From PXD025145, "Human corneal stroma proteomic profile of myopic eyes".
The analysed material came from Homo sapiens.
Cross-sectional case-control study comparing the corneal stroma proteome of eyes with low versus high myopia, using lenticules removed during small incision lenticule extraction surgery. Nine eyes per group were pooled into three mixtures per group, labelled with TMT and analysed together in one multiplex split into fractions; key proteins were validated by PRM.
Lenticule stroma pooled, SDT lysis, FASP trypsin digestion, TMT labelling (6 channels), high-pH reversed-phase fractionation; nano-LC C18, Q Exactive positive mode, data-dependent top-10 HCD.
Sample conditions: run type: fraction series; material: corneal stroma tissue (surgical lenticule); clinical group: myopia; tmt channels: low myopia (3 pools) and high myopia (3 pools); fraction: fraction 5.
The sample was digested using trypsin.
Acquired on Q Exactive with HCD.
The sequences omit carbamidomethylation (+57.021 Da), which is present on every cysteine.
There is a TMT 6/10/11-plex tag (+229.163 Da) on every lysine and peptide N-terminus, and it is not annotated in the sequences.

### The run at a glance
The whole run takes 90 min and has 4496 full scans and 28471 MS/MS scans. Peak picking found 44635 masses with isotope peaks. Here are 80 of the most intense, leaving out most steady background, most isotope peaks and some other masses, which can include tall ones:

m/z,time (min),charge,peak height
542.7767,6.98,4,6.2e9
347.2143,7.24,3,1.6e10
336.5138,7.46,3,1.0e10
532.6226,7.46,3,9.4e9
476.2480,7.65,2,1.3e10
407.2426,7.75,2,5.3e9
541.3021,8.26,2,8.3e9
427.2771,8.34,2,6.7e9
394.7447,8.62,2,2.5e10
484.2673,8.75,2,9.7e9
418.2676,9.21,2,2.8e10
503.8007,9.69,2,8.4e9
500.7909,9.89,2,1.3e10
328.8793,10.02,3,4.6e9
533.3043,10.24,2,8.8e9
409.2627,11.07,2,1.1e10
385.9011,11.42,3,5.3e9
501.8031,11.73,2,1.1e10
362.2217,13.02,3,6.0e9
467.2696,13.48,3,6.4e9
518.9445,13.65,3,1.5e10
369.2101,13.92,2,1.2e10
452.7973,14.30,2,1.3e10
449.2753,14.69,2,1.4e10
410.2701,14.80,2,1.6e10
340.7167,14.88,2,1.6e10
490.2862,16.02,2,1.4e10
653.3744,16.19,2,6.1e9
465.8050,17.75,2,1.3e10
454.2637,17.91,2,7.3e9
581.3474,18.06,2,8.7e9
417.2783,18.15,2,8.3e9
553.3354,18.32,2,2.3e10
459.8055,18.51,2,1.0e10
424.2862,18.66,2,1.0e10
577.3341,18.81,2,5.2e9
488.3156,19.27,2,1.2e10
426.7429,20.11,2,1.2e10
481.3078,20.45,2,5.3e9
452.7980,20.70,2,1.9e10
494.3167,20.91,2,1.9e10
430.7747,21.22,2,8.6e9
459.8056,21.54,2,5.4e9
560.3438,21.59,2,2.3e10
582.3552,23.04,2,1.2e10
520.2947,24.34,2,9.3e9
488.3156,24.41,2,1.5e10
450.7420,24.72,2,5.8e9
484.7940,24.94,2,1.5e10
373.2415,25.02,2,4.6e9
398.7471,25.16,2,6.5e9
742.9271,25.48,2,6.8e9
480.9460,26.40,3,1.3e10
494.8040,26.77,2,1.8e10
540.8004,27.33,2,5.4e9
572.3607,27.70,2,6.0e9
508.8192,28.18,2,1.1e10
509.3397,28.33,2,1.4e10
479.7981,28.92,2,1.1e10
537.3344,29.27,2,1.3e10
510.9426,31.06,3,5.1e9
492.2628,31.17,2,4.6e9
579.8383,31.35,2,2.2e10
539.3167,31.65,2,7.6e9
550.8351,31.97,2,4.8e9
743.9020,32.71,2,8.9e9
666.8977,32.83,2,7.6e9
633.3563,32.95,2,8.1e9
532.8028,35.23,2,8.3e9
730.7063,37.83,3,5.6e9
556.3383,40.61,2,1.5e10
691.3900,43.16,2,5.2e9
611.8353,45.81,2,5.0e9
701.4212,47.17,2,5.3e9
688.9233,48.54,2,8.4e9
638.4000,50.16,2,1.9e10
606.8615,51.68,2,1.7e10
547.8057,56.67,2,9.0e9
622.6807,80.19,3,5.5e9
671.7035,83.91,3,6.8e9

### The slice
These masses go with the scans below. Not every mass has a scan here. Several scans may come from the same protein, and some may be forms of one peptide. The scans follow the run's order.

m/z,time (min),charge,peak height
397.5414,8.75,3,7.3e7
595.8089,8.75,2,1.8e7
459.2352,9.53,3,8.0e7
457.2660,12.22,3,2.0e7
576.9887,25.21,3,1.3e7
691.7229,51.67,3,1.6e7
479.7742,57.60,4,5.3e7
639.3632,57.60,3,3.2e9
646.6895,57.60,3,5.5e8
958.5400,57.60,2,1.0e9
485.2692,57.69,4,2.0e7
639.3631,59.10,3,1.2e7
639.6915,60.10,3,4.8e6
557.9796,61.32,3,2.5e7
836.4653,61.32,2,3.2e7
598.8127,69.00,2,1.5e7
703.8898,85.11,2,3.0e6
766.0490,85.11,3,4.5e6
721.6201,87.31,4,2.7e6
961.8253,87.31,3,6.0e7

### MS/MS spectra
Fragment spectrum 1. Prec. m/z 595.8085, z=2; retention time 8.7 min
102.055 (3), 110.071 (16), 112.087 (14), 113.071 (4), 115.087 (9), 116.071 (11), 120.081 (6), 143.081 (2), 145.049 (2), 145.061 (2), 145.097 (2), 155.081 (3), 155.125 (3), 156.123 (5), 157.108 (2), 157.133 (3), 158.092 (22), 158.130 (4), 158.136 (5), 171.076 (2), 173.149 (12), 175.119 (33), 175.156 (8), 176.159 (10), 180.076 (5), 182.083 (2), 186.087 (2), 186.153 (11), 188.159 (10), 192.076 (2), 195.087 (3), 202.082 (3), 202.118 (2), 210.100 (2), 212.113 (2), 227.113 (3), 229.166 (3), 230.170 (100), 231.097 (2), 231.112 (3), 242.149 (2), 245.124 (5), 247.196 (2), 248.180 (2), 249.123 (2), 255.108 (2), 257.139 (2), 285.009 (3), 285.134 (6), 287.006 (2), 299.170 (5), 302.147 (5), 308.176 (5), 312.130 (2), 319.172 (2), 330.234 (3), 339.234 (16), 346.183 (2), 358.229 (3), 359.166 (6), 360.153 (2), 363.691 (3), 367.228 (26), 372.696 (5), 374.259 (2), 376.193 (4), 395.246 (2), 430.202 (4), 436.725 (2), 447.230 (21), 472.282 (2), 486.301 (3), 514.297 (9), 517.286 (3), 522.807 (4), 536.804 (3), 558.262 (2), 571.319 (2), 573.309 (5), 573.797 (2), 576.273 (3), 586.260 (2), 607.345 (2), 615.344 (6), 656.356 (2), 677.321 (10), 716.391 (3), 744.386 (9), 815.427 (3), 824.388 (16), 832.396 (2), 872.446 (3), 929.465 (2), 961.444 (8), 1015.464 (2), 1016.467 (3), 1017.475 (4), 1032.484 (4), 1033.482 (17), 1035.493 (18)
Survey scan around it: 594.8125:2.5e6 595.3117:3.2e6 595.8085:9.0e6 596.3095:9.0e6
Best match: HFTEAGGSR (very high)
From: Collagen alpha-3(VI) chain (COL6A3, P12111)
Peak annotations:
tag ion 230.170
y1+ 175.119
b1+ 367.228
y1-NH3+ 158.092
y5+ 447.230
a1+ 339.234
y8+ 824.388
imm. H 110.071
imm. R-NH3 112.087
y7+ 677.321
b2+ 514.297
b4+ 744.386
y4-NH3+ 359.166
imm. F 120.081
b3+ 615.344
y2-NH3+ 245.124
b4++ 372.696
y3-NH3+ 302.147
y4+ 376.193
y5-NH3+ 430.202
imm. E 102.055
y6+ 576.273
b6+ 872.446
a4+ 716.391
a2+ 486.301
b5+ 815.427
b4-H2O++ 363.691
internal GGS 202.082
y1-H2O+ 157.108
b6++ 436.725
y6-H2O+ 558.262
internal AGG 186.087
b7+ 929.465
y3+ 319.172

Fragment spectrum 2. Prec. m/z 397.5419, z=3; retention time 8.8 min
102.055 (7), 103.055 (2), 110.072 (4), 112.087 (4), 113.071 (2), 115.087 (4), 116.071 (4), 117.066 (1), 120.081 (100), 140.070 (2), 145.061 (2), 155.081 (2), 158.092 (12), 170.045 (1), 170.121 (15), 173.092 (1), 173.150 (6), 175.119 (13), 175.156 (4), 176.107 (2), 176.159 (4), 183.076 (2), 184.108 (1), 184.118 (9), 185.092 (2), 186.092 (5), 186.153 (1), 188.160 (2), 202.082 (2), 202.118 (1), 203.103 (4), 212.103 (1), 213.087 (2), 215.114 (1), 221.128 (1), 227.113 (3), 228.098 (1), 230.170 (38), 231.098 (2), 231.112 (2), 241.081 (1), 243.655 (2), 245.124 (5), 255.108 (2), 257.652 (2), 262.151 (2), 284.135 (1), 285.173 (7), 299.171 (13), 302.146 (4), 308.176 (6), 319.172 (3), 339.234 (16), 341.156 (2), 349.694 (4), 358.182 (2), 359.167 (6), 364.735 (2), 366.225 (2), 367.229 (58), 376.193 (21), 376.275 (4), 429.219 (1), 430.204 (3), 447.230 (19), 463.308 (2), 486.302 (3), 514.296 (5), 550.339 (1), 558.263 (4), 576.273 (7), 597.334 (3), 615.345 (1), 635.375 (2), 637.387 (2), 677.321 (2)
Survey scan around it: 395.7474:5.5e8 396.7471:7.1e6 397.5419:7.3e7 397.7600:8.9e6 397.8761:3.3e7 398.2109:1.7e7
Same neutral mass as scan 1, at another charge and at about the same time. The peaks in common include that scan's b2+, b3+, y1+, y3+, y4+, y5+, y6+ and y7+.
Best match: HFTEAGGSR (very high)
From: Collagen alpha-3(VI) chain (COL6A3, P12111)
Peak annotations:
imm. F 120.081
b1+ 367.229
tag ion 230.170
y4+ 376.193
y5+ 447.230
a1+ 339.234
y1+ 175.119
b3-H2O++ 299.171
y1-NH3+ 158.092
b1++ 184.118
imm. E 102.055
y6+ 576.273
b3++ 308.176
y4-NH3+ 359.167
b2+ 514.296
y2-NH3+ 245.124
imm. R-NH3 112.087
y6-H2O+ 558.263
imm. H 110.072
internal TE-CO 203.103
y3-NH3+ 302.146
y3+ 319.172
y5-NH3+ 430.204
a2+ 486.302
b3-H2O+ 597.334
y7+ 677.321
internal GGS 202.082
internal TE 231.098
internal GS 145.061
y2+ 262.151
internal TE-H2O 213.087
b2++ 257.652
y4-H2O+ 358.182
b3+ 615.345
y5-H2O++ 215.114
y5-H2O+ 429.219
internal GS-CO 117.066

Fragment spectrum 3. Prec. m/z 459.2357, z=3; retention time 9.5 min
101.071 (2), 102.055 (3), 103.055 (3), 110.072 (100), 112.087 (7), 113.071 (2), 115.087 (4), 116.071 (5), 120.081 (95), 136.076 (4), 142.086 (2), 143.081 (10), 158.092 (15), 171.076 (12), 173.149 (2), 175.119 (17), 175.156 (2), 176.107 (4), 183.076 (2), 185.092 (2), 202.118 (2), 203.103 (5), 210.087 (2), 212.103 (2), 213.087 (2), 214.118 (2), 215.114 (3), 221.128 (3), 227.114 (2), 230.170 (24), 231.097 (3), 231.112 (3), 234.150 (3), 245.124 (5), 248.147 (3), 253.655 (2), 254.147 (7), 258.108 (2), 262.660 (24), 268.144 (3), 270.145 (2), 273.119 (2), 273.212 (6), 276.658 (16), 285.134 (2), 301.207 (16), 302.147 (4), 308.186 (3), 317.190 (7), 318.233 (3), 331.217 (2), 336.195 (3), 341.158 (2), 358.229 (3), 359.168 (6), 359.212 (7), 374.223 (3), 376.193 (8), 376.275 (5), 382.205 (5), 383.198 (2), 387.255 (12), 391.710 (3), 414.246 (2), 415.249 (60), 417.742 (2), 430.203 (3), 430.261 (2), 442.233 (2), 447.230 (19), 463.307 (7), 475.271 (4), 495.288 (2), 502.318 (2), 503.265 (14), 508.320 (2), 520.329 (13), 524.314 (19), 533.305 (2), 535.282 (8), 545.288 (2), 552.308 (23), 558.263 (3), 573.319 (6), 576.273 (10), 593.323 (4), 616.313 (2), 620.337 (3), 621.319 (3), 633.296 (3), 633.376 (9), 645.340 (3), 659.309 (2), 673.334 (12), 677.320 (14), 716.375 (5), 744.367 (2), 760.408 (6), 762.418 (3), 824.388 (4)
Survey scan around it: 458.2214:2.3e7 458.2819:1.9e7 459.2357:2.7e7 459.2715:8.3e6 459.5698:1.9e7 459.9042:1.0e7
Compared with scan 2, the neutral mass is about 185.08 Da heavier. The peaks in common include scan 2's y1+, y4+, y5+, y6+ and y7+. Moved by the same mass, divided by the ion's charge: scan 2's b1+ to 552.308 (b3+ here), b1++ to 276.658 (b3++ here).
Best match: ANHFTEAGGSR (very high)
From: Collagen alpha-3(VI) chain (COL6A3, P12111)
Peak annotations:
imm. H 110.072
imm. F 120.081
b2+ 415.249
tag ion 230.170
b3+ 552.308
y5+ 447.230
a3+ 524.314
y1+ 175.119
b1+ 301.207
b3++ 276.658
y1-NH3+ 158.092
y7+ 677.320
a2+ 387.255
y6+ 576.273
y4+ 376.193
b3-NH3+ 535.282
imm. R-NH3 112.087
a1+ 273.212
y4-NH3+ 359.168
internal TE-CO 203.103
y2-NH3+ 245.124
y3-NH3+ 302.147
y8+ 824.388
b3-NH3++ 268.144
y5-H2O++ 215.114
y5-NH3+ 430.203
internal TE 231.097
b5-H2O++ 391.710
y6-H2O+ 558.263
imm. E 102.055
internal AGGS 273.119
y7-H2O+ 659.309
internal EAG 258.108
internal TE-H2O 213.087
internal HF 285.134

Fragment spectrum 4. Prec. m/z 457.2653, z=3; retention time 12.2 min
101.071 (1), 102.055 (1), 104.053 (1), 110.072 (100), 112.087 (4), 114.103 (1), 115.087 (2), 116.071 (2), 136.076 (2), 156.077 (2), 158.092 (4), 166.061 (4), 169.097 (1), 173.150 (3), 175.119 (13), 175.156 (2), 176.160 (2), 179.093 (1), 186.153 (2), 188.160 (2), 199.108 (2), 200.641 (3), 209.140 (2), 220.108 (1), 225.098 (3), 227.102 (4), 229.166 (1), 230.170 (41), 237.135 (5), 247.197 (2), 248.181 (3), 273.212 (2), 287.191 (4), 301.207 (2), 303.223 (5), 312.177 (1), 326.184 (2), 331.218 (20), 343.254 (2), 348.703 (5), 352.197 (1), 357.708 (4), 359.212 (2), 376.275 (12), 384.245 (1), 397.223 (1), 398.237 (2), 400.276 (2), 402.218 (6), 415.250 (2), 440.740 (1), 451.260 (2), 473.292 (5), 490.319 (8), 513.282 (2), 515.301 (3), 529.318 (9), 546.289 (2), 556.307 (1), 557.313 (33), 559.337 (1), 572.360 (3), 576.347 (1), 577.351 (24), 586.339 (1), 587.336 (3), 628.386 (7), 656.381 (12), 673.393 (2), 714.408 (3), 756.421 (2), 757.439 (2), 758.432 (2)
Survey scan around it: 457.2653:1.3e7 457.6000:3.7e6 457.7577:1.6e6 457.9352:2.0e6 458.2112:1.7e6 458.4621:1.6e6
Best match: TPEVHSNK (very high)
From: Collagen alpha-3(VI) chain (COL6A3, P12111)
Peak annotations:
imm. H 110.072
tag ion 230.170
b3+ 557.313
y3+ 577.351
b1+ 331.218
y1+ 376.275
b4+ 656.381
a3+ 529.318
y2+ 490.319
a4+ 628.386
y2-NH3+ 473.292
y4-H2O++ 348.703
a1+ 303.223
internal VH 237.135
y4++ 357.708
internal PE 227.102
internal HS 225.098
y4+ 714.408
internal PE-CO 199.108
a2+ 400.276
internal VH-CO 209.140
y5-H2O++ 398.237
precursor-H2O+++ 451.260
y3-H2O+ 559.337
b6++ 440.740
b5++ 397.223
imm. E 102.055

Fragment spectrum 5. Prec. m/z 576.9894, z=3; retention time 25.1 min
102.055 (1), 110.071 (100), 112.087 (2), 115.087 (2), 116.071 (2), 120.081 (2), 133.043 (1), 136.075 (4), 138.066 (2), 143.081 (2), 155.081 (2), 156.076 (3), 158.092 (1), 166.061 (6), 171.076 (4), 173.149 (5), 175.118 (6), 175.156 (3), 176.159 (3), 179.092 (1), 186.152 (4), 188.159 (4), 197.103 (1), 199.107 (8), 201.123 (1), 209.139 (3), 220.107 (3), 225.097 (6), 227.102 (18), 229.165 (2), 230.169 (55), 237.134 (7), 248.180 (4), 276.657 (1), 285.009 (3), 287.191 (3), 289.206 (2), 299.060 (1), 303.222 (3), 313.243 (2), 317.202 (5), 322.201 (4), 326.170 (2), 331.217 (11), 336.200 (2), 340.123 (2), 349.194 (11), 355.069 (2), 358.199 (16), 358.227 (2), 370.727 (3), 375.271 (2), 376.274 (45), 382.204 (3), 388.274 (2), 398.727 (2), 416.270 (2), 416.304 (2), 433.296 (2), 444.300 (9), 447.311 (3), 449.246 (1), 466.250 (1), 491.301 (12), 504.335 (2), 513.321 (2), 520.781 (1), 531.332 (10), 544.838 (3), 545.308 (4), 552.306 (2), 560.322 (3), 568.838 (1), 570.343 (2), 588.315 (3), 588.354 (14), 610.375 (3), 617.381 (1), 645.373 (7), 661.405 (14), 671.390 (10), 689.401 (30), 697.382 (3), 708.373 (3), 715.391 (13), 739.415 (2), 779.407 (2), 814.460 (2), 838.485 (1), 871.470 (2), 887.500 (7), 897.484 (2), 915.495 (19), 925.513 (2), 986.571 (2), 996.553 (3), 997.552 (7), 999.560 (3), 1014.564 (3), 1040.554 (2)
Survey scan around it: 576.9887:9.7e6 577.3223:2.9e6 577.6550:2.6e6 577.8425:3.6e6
Best match: TLSGTPEVHSN[+0.9840]K (very high)
From: Collagen alpha-3(VI) chain (COL6A3, P12111)
Peak annotations:
imm. H 110.071
tag ion 230.169
y1+ 376.274
b5+ 689.401
b7+ 915.495
internal PE 227.102
y4++ 358.199
b4+ 588.354
a5+ 661.405
y4+ 715.391
y2+ 491.301
y4-H2O++ 349.194
b1+ 331.217
b3+ 531.332
b5-H2O+ 671.390
b2+ 444.300
internal TP 199.107
a7+ 887.500
internal VH 237.134
internal HS 225.097
b8+ 1014.564
a1+ 303.222
b8-H2O+ 996.553
internal VH-CO 209.139
y3-H2O+ 560.322
y4-H2O+ 697.382
a2+ 416.304
internal PEV 326.170
a8+ 986.571
b4-H2O+ 570.343
internal HSN[+0.9840] 340.123
b3-H2O+ 513.321
y5+ 814.460
y7+ 1040.554
y5-H2O++ 398.727
b7-H2O+ 897.484
internal HS-CO 197.103
internal LS 201.123
y7++ 520.781
imm. E 102.055

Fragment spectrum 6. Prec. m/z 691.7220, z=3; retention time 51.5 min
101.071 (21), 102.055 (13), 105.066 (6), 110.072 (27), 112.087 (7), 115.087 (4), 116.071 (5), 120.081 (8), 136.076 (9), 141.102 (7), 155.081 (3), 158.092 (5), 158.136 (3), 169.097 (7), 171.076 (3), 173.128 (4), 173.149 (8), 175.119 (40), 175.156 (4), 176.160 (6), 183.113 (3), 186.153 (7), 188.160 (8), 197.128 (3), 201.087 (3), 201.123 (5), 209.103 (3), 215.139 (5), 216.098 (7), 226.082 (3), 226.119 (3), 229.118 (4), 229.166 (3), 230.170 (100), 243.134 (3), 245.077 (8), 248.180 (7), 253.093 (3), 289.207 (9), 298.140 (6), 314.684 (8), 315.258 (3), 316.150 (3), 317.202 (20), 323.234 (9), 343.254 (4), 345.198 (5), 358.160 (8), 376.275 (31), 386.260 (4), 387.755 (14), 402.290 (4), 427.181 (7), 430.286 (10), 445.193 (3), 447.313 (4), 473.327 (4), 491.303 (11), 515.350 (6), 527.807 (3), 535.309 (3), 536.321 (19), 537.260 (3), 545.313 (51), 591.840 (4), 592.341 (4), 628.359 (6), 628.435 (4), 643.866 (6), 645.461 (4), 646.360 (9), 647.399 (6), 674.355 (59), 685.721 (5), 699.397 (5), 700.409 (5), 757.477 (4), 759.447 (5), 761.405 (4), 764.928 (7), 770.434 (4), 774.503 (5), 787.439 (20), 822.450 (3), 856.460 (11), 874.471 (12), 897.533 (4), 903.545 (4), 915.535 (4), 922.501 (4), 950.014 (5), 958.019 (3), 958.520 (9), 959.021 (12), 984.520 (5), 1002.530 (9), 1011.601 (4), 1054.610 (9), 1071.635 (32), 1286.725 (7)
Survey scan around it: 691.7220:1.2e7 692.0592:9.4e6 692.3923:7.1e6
Best match: SLDEISQPAQ[+0.9840]ELKR (very high)
From: Collagen alpha-3(VI) chain (COL6A3, P12111)
Peak annotations:
tag ion 230.170
b4+ 674.355
b3+ 545.313
y1+ 175.119
y7+ 1071.635
imm. Q 101.071
b1+ 317.202
b5+ 787.439
y7++ 536.321
y4++ 387.755
imm. E 102.055
b6+ 874.471
b6-H2O+ 856.460
b2+ 430.286
y3++ 323.234
a1+ 289.207
a4+ 646.360
b7+ 1002.530
y7-NH3+ 1054.610
internal DE 245.077
internal LDE 358.160
y11++ 764.928
y9+ 1286.725
internal SQ 216.098
internal PA 169.097
internal PA-CO 141.102
imm. R-NH3 112.087
internal PAQ[+0.9840]E 427.181
y2-NH3+ 515.350
internal PAQ[+0.9840] 298.140
y9++ 643.866
y10++ 700.409
y4+ 774.503
b7-H2O+ 984.520
internal EI-CO 215.139
internal IS 201.123
a5+ 759.447
y1-NH3+ 158.092
precursor-H2O+++ 685.721
a2+ 402.290
y3-NH3+ 628.435
y4-NH3+ 757.477
y5+ 903.545
internal LD 229.118
y3+ 645.461
y8-NH3++ iso1 592.341
y8-NH3++ 591.840
internal IS-CO 173.128
y12++ 822.450
internal EI 243.134
y7-NH3++ 527.807
internal QP 226.119
internal DEIS 445.193
internal IS-H2O 183.113
internal AQ[+0.9840] 201.087

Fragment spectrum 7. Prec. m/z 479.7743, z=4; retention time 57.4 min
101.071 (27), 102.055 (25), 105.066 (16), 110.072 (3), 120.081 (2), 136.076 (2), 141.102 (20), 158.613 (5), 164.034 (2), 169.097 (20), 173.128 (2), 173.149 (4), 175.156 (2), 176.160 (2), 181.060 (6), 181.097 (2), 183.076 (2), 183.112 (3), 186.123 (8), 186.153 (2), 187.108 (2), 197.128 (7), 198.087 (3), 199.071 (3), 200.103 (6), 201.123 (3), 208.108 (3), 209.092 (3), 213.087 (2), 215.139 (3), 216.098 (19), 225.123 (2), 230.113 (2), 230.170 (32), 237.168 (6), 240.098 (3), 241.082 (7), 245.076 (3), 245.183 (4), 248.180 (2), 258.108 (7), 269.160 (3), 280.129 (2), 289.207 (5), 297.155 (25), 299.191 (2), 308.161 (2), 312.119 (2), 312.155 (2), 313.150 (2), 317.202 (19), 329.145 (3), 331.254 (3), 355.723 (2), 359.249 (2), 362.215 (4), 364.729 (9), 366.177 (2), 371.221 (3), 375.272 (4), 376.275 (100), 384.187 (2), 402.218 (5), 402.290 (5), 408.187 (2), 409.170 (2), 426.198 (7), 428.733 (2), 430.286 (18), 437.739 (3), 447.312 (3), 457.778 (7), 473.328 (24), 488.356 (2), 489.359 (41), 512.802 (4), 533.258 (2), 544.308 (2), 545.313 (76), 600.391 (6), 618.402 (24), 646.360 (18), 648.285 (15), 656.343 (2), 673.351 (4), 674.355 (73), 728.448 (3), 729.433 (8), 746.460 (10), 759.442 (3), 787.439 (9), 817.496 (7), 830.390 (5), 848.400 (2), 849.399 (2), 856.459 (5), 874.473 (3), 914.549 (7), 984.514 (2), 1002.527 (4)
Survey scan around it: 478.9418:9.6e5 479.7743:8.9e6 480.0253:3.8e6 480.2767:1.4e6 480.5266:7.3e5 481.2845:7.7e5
Relative to scan 6, this peptide measures about 157.08 Da lighter. Recurring here: that scan's b1+, b2+, b3+, b4+, b5+, b6+ and b7+. Shifted by that mass, divided by the ion's charge: scan 6's y5+ to 746.460 (y4+ here), y7+ to 914.549 (y6+ here), y7++ to 457.778 (y6++ here).
Best match: SLDEISQPAQELK (very high)
From: Collagen alpha-3(VI) chain (COL6A3, P12111)
Peak annotations:
y1+ 376.275
b3+ 545.313
b4+ 674.355
y2+ 489.359
tag ion 230.170
imm. Q 101.071
imm. E 102.055
internal QPA 297.155
y3+ 618.402
internal PA-CO 141.102
internal PA 169.097
internal SQ 216.098
b1+ 317.202
b2+ 430.286
a4+ 646.360
y4+ 746.460
y4-H2O++ 364.729
b5+ 787.439
y4-NH3+ 729.433
y6++ 457.778
internal PAQE 426.198
internal QE 258.108
y6+ 914.549
y5+ 817.496
y3-H2O+ 600.391
internal AQ 200.103
a2+ 402.290
b6-H2O+ 856.459
a1+ 289.207
b7+ 1002.527
y7-H2O++ 512.802
y2++ 245.183
b6+ 874.473
internal DE 245.076
internal QE-H2O 240.098
internal IS 201.123
internal SQ-H2O 198.087
a5+ 759.442
internal AQE 329.145
internal IS-H2O 183.112
y4-H2O+ 728.448
internal IS-CO 173.128
y1-NH3+ 359.249
b7-H2O+ 984.514
b4-H2O+ 656.343
internal SQPA 384.187
internal SQP 313.150
internal QE-CO 230.113

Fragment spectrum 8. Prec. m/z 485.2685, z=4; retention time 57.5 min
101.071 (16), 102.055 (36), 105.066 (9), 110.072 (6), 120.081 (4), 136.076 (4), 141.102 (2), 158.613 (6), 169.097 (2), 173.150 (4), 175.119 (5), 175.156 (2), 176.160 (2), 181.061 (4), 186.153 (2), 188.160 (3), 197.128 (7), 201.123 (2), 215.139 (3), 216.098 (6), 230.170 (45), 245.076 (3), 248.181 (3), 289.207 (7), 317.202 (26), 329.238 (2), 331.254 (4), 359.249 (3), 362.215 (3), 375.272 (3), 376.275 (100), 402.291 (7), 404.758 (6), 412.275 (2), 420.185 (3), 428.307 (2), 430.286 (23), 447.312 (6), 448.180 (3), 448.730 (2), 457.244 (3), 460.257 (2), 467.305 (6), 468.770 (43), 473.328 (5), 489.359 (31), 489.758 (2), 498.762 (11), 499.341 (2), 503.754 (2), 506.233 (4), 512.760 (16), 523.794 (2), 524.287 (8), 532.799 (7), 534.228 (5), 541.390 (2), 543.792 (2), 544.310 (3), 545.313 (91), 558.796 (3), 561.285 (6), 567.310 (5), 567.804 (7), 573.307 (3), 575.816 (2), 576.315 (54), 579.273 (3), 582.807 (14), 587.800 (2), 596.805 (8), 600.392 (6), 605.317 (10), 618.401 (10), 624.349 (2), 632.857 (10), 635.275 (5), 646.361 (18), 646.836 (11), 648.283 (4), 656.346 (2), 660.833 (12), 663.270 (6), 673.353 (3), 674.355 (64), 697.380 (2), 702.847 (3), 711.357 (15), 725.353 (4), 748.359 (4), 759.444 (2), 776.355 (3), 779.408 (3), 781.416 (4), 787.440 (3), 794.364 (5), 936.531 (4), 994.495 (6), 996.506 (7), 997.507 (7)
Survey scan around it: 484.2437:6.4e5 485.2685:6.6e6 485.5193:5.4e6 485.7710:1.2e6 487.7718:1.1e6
Relative to scan 7, the neutral mass is about 21.98 Da heavier. Recurring here: that scan's b1+, b2+, b3+, b4+, b5+, y1+ and y2+. Moved by the same mass, divided by the ion's charge: that scan's y6+ to 936.531, y6++ to 468.770.
Best match: SLDEISQPAQELK with a sodium ion in place of a proton (+21.982 Da); the site is not settled (high)
From: Collagen alpha-3(VI) chain (COL6A3, P12111)
Peak annotations:
y1+ 376.275
b3+ 545.313
b4+ 674.355
y8++ 576.315
tag ion 230.170
y6++ 468.770
imm. E 102.055
y2+ 489.359
b1+ 317.202
b2+ 430.286
a4+ 646.361
imm. Q 101.071
y9++ 632.857
y7-NH3++ 524.287
y8-NH3++ 567.804
a2+ 402.291
y7++ 532.799
a1+ 289.207
internal SQ 216.098
y8-H2O++ 567.310
y6+ 936.531
b5+ 787.440
internal PAQE[+21.9819] 448.180
internal DE 245.076
y1-NH3+ 359.249
y7-H2O++ 523.794
internal PA-CO 141.102
internal PA 169.097
b4-H2O+ 656.346
b2-H2O+ 412.275
a5+ 759.444
y9-NH3++ 624.349
y6-NH3++ 460.257
internal IS 201.123
y10++ 697.380

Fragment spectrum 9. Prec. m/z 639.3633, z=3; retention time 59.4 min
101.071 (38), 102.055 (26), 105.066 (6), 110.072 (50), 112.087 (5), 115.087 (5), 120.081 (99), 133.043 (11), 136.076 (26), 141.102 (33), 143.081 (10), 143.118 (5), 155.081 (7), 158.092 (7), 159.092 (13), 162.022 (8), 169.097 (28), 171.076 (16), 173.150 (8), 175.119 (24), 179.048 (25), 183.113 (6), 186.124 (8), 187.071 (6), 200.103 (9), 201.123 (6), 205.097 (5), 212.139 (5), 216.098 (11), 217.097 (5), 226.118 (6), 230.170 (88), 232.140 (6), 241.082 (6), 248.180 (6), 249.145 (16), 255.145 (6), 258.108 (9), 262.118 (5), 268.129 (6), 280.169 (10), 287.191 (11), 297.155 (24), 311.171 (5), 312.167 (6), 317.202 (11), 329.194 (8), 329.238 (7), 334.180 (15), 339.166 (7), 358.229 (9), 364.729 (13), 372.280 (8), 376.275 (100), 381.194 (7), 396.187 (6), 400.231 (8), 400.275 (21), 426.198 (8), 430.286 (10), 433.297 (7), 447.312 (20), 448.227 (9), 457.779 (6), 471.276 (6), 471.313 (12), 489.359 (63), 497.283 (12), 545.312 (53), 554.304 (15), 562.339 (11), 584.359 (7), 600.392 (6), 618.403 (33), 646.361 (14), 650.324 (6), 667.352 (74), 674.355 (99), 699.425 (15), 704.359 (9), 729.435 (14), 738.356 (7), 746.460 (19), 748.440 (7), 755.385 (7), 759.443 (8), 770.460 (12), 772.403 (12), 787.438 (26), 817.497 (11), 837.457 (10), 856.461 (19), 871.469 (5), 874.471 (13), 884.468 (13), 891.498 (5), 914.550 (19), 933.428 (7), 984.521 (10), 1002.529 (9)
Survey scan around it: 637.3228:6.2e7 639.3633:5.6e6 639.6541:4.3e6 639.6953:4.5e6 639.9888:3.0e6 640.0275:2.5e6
The same neutral mass as scan 7, in a different charge state, but 2 min later. Shared peaks include scan 7's b7+, y1+, y2+, y3+, y4+, y5+, y6+ and y6++.
Best match: SLDEISQPAQELK (very high)
From: Collagen alpha-3(VI) chain (COL6A3, P12111)
Peak annotations:
y1+ 376.275
b4+ 674.355
tag ion 230.170
y2+ 489.359
b3+ 545.312
imm. Q 101.071
y3+ 618.403
imm. E 102.055
b5+ 787.438
internal QPA 297.155
b6-H2O+ 856.461
y4+ 746.460
y6+ 914.550
y4-NH3+ 729.435
a4+ 646.361
b6+ 874.471
y4-H2O++ 364.729
y5+ 817.497
b1+ 317.202
b7-H2O+ 984.521
b2+ 430.286
b7+ 1002.529
a5+ 759.443
internal PAQE 426.198
y3-H2O+ 600.392
y6++ 457.779

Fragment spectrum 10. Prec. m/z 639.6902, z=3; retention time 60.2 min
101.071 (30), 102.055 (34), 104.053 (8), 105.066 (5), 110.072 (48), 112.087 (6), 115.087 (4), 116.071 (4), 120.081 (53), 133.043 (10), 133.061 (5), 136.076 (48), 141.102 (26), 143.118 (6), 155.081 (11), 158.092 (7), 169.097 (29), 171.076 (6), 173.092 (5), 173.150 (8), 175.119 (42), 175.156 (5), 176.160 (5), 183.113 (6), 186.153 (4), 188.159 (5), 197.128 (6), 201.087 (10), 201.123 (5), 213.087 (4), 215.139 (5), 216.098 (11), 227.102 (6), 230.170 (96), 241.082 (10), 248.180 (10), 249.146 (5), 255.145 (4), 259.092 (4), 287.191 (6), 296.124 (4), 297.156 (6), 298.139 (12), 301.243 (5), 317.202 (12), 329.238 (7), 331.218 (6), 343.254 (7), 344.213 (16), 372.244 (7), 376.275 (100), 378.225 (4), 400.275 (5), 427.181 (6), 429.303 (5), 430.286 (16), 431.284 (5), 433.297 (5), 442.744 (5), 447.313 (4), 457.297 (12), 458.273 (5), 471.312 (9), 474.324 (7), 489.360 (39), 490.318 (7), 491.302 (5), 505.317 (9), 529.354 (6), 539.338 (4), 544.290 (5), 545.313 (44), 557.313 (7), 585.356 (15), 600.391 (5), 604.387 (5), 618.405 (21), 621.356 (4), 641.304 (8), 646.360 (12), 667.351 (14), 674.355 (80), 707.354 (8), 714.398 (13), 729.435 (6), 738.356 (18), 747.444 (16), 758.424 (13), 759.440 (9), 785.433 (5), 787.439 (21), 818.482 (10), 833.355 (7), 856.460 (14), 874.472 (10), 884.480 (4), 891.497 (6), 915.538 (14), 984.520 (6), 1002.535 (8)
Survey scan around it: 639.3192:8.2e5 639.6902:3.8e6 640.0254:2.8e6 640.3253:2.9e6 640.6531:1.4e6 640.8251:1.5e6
Relative to scan 7, the neutral mass is about 0.98 Da heavier. Recurring here: that scan's b3+, b4+, b5+, b6+, b7+, y1+, y2+ and y3+. Moved by the same mass, divided by the ion's charge: scan 7's y4+ to 747.444, y5+ to 818.482, y6+ to 915.538, y6++ to 458.273.
Best match: SLDEISQPAQ[+0.9840]ELK (very high)
From: Collagen alpha-3(VI) chain (COL6A3, P12111)
Peak annotations:
y1+ 376.275
tag ion 230.170
b4+ 674.355
b3+ 545.313
y2+ 489.360
imm. E 102.055
imm. Q 101.071
b5+ 787.439
y3+ 618.405
y4+ 747.444
b2+ 430.286
y6+ 915.538
b6-H2O+ 856.460
a4+ 646.360
b1+ 317.202
internal PAQ[+0.9840] 298.139
y5+ 818.482
b6+ 874.472
a5+ 759.440
b7+ 1002.535
b7-H2O+ 984.520
internal QPA 297.156
y4-H2O+ 729.435
internal PAQ[+0.9840]E 427.181
y3-H2O+ 600.391
y6++ 458.273

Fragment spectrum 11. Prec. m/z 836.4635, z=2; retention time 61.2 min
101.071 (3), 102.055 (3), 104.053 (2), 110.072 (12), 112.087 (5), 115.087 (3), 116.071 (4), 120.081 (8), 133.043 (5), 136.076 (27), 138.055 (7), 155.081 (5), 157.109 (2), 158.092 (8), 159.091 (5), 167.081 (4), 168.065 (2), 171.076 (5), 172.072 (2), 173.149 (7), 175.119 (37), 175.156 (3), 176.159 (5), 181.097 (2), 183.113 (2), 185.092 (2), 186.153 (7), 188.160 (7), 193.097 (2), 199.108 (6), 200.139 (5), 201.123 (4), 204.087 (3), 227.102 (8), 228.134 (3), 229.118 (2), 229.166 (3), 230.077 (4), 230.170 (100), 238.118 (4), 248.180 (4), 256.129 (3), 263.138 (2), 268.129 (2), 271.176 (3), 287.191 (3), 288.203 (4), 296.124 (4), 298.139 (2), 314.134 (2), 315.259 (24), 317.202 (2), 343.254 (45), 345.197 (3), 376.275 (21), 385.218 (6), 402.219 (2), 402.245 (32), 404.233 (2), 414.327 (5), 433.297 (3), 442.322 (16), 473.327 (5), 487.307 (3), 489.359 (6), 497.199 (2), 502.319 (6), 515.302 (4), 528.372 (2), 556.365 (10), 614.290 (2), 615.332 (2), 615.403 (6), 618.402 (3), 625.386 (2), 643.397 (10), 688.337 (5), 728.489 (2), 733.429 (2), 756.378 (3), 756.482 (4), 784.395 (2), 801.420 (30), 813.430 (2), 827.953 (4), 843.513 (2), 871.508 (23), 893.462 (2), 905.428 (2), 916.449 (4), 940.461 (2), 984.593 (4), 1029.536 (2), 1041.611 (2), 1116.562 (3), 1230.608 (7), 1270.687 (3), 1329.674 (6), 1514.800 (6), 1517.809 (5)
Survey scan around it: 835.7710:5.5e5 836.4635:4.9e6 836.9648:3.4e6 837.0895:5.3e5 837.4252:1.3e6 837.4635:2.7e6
Best match: LVNSLDIGNDNIR (very high)
From: Collagen alpha-3(VI) chain (COL6A3, P12111)
Peak annotations:
tag ion 230.170
b1+ 343.254
y1+ 175.119
y3+ 402.245
y7+ 801.420
a1+ 315.259
b6+ 871.508
b2+ 442.322
b3+ 556.365
b4+ 643.397
y1-NH3+ 158.092
y11+ 1230.608
y3-NH3+ 385.218
a4+ 615.403
y12+ 1329.674
a2+ 414.327
internal NI-CO 200.139
imm. R-NH3 112.087
y6+ 688.337
b5+ 756.482
internal SL 201.123
internal ND 230.077
y2+ 288.203
b7+ 984.593
precursor-NH3++ 827.953
y8+ 916.449
y2-NH3+ 271.176
internal NI 228.134
b10+ 1270.687
y10+ 1116.562
a6+ 843.513
internal SL-H2O 183.113
a5+ 728.489
y5-NH3+ 614.290
a3+ 528.372
internal GN 172.072
y7-NH3+ 784.395
y9+ 1029.536
internal LD 229.118
y1-H2O+ 157.109
b4-H2O+ 625.386
b8+ 1041.611

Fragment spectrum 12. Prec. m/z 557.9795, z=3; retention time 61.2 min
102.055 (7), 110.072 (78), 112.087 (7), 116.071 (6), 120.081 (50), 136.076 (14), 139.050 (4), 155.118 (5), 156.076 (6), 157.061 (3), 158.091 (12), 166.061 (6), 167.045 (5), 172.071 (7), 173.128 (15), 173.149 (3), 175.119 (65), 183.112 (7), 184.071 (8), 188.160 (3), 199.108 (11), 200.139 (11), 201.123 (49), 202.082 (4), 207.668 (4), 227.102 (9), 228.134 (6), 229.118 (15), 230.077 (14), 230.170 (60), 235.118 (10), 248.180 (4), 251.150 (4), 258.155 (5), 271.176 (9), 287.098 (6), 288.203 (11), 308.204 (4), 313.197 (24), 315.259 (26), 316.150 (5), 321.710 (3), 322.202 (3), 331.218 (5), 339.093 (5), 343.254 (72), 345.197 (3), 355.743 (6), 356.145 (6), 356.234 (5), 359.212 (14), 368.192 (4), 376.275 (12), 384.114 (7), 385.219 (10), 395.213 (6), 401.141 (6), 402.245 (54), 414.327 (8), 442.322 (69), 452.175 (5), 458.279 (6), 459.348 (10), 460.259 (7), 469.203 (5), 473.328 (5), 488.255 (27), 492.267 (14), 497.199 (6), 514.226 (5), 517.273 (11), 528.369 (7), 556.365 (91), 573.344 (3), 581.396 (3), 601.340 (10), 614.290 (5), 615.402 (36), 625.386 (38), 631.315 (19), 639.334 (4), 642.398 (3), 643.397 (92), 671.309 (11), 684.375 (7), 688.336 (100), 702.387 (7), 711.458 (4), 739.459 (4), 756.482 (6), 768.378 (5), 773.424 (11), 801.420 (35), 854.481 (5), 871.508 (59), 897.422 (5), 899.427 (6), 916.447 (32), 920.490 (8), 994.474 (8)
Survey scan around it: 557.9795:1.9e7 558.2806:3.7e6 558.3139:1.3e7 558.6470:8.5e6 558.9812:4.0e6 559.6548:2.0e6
The same neutral mass as scan 11, at another charge and at about the same time. Recurring here: that scan's b5+, b6+, y1+, y2+, y3+, y6+, y7+ and y8+.
Best match: LVNSLDIGNDNIR (very high)
From: Collagen alpha-3(VI) chain (COL6A3, P12111)
Peak annotations:
y6+ 688.336
b4+ 643.397
b3+ 556.365
b1+ 343.254
b2+ 442.322
y1+ 175.119
tag ion 230.170
b6+ 871.508
y3+ 402.245
internal SL 201.123
b4-H2O+ 625.386
a4+ 615.402
y7+ 801.420
y8+ 916.447
a1+ 315.259
y5+ 631.315
internal SL-CO 173.128
internal LD 229.118
internal ND 230.077
y1-NH3+ 158.091
y4+ 517.273
y2+ 288.203
internal NI-CO 200.139
y6-NH3+ 671.309
y3-NH3+ 385.219
y2-NH3+ 271.176
a2+ 414.327
internal NS-H2O 184.071
a3+ 528.369
internal GN 172.071
internal SL-H2O 183.112
imm. R-NH3 112.087
internal GND 287.098
internal GNDN 401.141
b5+ 756.482
internal NI 228.134
y8-NH3+ 899.427
y5-NH3+ 614.290
internal SLD 316.150
b6-NH3+ 854.481
internal NS 202.082
b5-NH3+ 739.459

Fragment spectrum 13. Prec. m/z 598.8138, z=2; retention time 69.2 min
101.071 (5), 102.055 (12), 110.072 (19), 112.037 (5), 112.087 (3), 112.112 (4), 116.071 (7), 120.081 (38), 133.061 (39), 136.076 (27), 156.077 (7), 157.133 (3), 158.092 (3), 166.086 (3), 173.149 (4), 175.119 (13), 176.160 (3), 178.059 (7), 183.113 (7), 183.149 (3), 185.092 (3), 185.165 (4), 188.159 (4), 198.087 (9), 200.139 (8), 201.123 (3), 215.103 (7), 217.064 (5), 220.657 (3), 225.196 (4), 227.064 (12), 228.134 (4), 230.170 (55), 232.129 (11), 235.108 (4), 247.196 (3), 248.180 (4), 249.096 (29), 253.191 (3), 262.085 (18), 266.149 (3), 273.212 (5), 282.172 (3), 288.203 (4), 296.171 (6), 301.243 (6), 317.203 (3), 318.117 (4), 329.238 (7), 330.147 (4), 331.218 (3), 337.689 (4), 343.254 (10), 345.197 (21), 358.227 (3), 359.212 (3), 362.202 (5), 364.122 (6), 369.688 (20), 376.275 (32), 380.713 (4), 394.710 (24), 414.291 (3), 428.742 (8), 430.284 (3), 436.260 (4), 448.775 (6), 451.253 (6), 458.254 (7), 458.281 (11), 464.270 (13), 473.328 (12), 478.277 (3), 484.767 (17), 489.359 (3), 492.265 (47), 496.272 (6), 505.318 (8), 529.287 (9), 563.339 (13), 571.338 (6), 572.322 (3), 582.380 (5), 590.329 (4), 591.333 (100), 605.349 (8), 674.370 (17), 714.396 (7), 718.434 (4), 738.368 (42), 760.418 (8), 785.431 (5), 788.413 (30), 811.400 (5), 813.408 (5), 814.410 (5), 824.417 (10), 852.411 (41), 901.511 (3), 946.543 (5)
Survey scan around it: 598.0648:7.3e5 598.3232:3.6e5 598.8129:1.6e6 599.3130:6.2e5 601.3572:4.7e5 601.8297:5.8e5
Best match: DFVM[+15.9949]NLVN (very high)
From: Collagen alpha-3(VI) chain (COL6A3, P12111)
Peak annotations:
b3+ 591.333
tag ion 230.170
b2+ 492.265
b4+ 738.368
b5+ 852.411
y1+ 133.061
imm. F 120.081
b5-CH4SO+ 788.413
b1+ 345.197
b4-CH4SO+ 674.370
a3+ 563.339
a2+ 464.270
y2+ 232.129
a5+ 824.417
y2-NH3+ 215.103
a1+ 317.203

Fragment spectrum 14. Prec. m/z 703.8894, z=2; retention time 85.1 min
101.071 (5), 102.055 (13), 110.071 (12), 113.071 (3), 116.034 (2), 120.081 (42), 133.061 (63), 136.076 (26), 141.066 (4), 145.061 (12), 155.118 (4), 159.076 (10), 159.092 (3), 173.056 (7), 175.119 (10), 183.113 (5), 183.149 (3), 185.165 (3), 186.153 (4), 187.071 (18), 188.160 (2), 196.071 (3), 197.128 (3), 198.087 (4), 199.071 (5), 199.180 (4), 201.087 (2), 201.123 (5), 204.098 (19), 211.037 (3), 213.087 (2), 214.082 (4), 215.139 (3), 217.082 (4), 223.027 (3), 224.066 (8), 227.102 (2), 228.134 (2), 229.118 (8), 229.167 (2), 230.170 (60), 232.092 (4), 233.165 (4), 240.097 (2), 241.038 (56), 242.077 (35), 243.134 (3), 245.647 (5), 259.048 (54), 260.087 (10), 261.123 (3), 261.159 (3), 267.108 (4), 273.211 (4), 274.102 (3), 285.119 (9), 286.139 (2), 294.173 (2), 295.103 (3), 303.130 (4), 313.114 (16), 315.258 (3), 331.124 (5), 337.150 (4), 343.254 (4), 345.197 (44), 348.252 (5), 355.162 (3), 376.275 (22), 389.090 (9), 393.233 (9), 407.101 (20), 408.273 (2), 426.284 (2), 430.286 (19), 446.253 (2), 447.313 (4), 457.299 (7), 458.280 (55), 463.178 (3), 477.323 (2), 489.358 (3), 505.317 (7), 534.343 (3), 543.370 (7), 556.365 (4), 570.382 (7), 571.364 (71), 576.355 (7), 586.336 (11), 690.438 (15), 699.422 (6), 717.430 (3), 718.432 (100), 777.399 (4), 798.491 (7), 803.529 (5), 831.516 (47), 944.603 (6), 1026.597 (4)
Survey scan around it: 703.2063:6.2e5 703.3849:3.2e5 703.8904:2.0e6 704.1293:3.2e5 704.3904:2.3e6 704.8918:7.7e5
Best match: DIIFLLDGSAN (very high)
From: Collagen alpha-3(VI) chain (COL6A3, P12111)
Peak annotations:
b4+ 718.432
b3+ 571.364
y1+ 133.061
tag ion 230.170
b2+ 458.280
b5+ 831.516
b1+ 345.197
imm. F 120.081
internal DGS-H2O 242.077
a2+ 430.286
y2+ 204.098
y2-NH3+ 187.071
a4+ 690.438
internal GS 145.061
internal DGS 260.087
internal SA 159.076
internal LD 229.118
internal DG 173.056
a3+ 543.370
b6+ 944.603
internal LD-CO 201.123
y4-NH3+ 331.124
internal SA-H2O 141.066
internal IF-CO 233.165
internal IF 261.159
y5+ 463.178
y3-NH3+ 274.102
y1-NH3+ 116.034
internal LDG 286.139

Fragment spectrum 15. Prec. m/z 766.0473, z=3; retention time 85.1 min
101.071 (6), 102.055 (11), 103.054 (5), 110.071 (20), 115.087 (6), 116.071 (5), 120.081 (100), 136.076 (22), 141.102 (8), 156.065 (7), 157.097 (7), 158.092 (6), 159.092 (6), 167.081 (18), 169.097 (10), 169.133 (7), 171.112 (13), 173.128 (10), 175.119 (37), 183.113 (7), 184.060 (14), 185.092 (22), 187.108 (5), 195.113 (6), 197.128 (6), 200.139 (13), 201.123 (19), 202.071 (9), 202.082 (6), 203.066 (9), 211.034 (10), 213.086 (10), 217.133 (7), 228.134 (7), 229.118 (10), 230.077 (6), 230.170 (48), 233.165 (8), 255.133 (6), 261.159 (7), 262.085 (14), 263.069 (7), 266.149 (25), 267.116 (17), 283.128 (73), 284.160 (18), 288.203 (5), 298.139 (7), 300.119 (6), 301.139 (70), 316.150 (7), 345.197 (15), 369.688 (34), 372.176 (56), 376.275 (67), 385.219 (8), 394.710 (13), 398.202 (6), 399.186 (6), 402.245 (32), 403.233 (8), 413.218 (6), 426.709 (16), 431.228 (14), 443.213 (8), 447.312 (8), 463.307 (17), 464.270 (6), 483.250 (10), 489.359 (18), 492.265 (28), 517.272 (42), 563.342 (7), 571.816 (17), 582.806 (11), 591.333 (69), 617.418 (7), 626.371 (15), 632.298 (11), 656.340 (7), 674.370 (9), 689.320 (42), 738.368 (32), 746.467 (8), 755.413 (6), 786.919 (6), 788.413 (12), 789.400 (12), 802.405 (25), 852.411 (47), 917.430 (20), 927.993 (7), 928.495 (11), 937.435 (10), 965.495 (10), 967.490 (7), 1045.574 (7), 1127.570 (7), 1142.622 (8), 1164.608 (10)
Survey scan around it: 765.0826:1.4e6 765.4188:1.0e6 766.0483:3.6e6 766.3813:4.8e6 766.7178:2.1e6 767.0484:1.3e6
Against scan 13, the neutral mass is about 1099.51 Da heavier. Shared peaks include scan 13's b1+, b2+, b3+, b4+ and b5+.
Best match: DFVM[+15.9949]NLVN[+0.9840]SLDIGN[+0.9840]DNIR (high)
From: Collagen alpha-3(VI) chain (COL6A3, P12111)
Peak annotations:
imm. F 120.081
b3+ 591.333
tag ion 230.170
b5+ 852.411
y6+ 689.320
y4+ 517.272
y1+ 175.119
b4+ 738.368
y3+ 402.245
b2+ 492.265
y7+ 802.405
y8+ 917.430
b1+ 345.197
b5-CH4SO+ 788.413
y5+ 632.298
b6+ 965.495
b4-CH4SO+ 674.370
y3-NH3+ 385.219
internal N[+0.9840]SL-H2O 298.139
a3+ 563.342
internal N[+0.9840]SL 316.150
a2+ 464.270
y1-NH3+ 158.092
y2+ 288.203

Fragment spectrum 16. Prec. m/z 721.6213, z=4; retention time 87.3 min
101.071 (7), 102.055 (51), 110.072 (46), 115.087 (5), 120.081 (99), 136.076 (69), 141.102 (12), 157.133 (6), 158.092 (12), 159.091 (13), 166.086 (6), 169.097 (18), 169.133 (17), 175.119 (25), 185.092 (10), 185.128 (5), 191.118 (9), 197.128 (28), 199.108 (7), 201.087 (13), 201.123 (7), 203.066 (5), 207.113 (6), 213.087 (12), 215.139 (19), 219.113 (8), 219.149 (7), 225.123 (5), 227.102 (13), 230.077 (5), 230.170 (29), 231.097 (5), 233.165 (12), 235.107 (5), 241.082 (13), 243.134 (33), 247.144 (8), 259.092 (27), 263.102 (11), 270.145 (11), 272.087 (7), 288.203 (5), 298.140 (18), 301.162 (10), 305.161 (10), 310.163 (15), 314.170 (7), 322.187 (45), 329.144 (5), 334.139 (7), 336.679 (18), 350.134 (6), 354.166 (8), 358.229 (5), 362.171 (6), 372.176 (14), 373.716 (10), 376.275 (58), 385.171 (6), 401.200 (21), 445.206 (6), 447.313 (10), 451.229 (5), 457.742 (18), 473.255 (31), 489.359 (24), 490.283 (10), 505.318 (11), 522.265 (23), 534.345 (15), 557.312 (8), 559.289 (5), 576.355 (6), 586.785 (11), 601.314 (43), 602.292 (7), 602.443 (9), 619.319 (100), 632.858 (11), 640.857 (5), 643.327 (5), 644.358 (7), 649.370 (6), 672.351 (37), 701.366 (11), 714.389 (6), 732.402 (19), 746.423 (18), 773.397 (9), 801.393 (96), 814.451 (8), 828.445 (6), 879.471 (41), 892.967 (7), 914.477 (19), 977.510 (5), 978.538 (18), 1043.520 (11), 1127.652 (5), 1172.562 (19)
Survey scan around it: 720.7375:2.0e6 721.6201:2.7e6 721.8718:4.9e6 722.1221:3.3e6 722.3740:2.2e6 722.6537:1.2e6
Best match: GADQAELEEIAFDSSLVFIPAEFR (very high)
From: Collagen alpha-3(VI) chain (COL6A3, P12111)
Peak annotations:
y5+ 619.319
imm. F 120.081
b6+ 801.393
imm. E 102.055
y2+ 322.187
b4+ 601.314
y7+ 879.471
b5+ 672.351
internal EL 243.134
b3+ 473.255
tag ion 230.170
internal EE 259.092
y1+ 175.119
y4+ 522.265
b7+ 914.477
b9+ 1172.562
internal EL-CO 215.139
y6+ 732.402
y8+ 978.538
internal PAE 298.140
internal PA 169.097
y5++ 310.163
internal ELE 372.176
internal AE 201.087
internal EE-H2O 241.082
y1-NH3+ 158.092
internal PA-CO 141.102
b8+ 1043.520
internal FD 263.102
y2-NH3+ 305.161
a6+ 773.397
internal AF-CO 191.118
internal ELE-H2O 354.166
internal VF 247.144
internal AF 219.113
y5-NH3+ 602.292
internal VF-CO 219.149
a5+ 644.358
internal SL 201.123
internal AFD 334.139
imm. Q 101.071
internal AEL 314.170
y6-H2O+ 714.389
internal FDS 350.134
internal IA-CO 157.133
internal PAEF 445.206
y3+ 451.229
internal DS 203.066
internal FD-CO 235.107
b2+ 358.229
internal EE-CO 231.097
internal IA 185.128
internal EL-H2O 225.123
internal QAE 329.144

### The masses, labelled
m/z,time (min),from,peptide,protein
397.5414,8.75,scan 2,HFTEAGGSR,COL6A3
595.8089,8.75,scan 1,HFTEAGGSR,COL6A3
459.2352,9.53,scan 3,ANHFTEAGGSR,COL6A3
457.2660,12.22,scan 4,TPEVHSNK,COL6A3
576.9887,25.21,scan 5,TLSGTPEVHSN[+0.9840]K,COL6A3
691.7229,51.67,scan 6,SLDEISQPAQ[+0.9840]ELKR,COL6A3
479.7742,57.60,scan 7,SLDEISQPAQELK,COL6A3
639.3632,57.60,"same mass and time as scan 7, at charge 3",SLDEISQPAQELK,COL6A3
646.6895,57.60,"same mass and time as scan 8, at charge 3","SLDEISQPAQELK, carrying a sodium ion in place of a proton (+21.982 Da) at an undetermined site",COL6A3
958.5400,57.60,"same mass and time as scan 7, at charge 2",SLDEISQPAQELK,COL6A3
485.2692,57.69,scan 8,"SLDEISQPAQELK and a sodium ion in place of a proton (+21.982 Da), position not fixed by the fragments",COL6A3
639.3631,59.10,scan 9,SLDEISQPAQELK,COL6A3
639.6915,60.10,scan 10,SLDEISQPAQ[+0.9840]ELK,COL6A3
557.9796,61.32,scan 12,LVNSLDIGNDNIR,COL6A3
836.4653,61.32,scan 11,LVNSLDIGNDNIR,COL6A3
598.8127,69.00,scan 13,DFVM[+15.9949]NLVN,COL6A3
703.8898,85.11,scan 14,DIIFLLDGSAN,COL6A3
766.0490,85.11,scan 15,DFVM[+15.9949]NLVN[+0.9840]SLDIGN[+0.9840]DNIR,COL6A3
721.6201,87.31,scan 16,GADQAELEEIAFDSSLVFIPAEFR,COL6A3
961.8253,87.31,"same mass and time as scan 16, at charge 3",GADQAELEEIAFDSSLVFIPAEFR,COL6A3

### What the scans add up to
- Scans 1, 2, 3, 4, 5, 6, 7, 8, 9, 10, 11, 12, 13, 14, 15 and 16: 11 peptides of Collagen alpha-3(VI) chain (COL6A3, P12111). These scans cover residues 561-574, 586-609, 626-637, 639-649, 660-677 and 728-738 of its 3177 residues.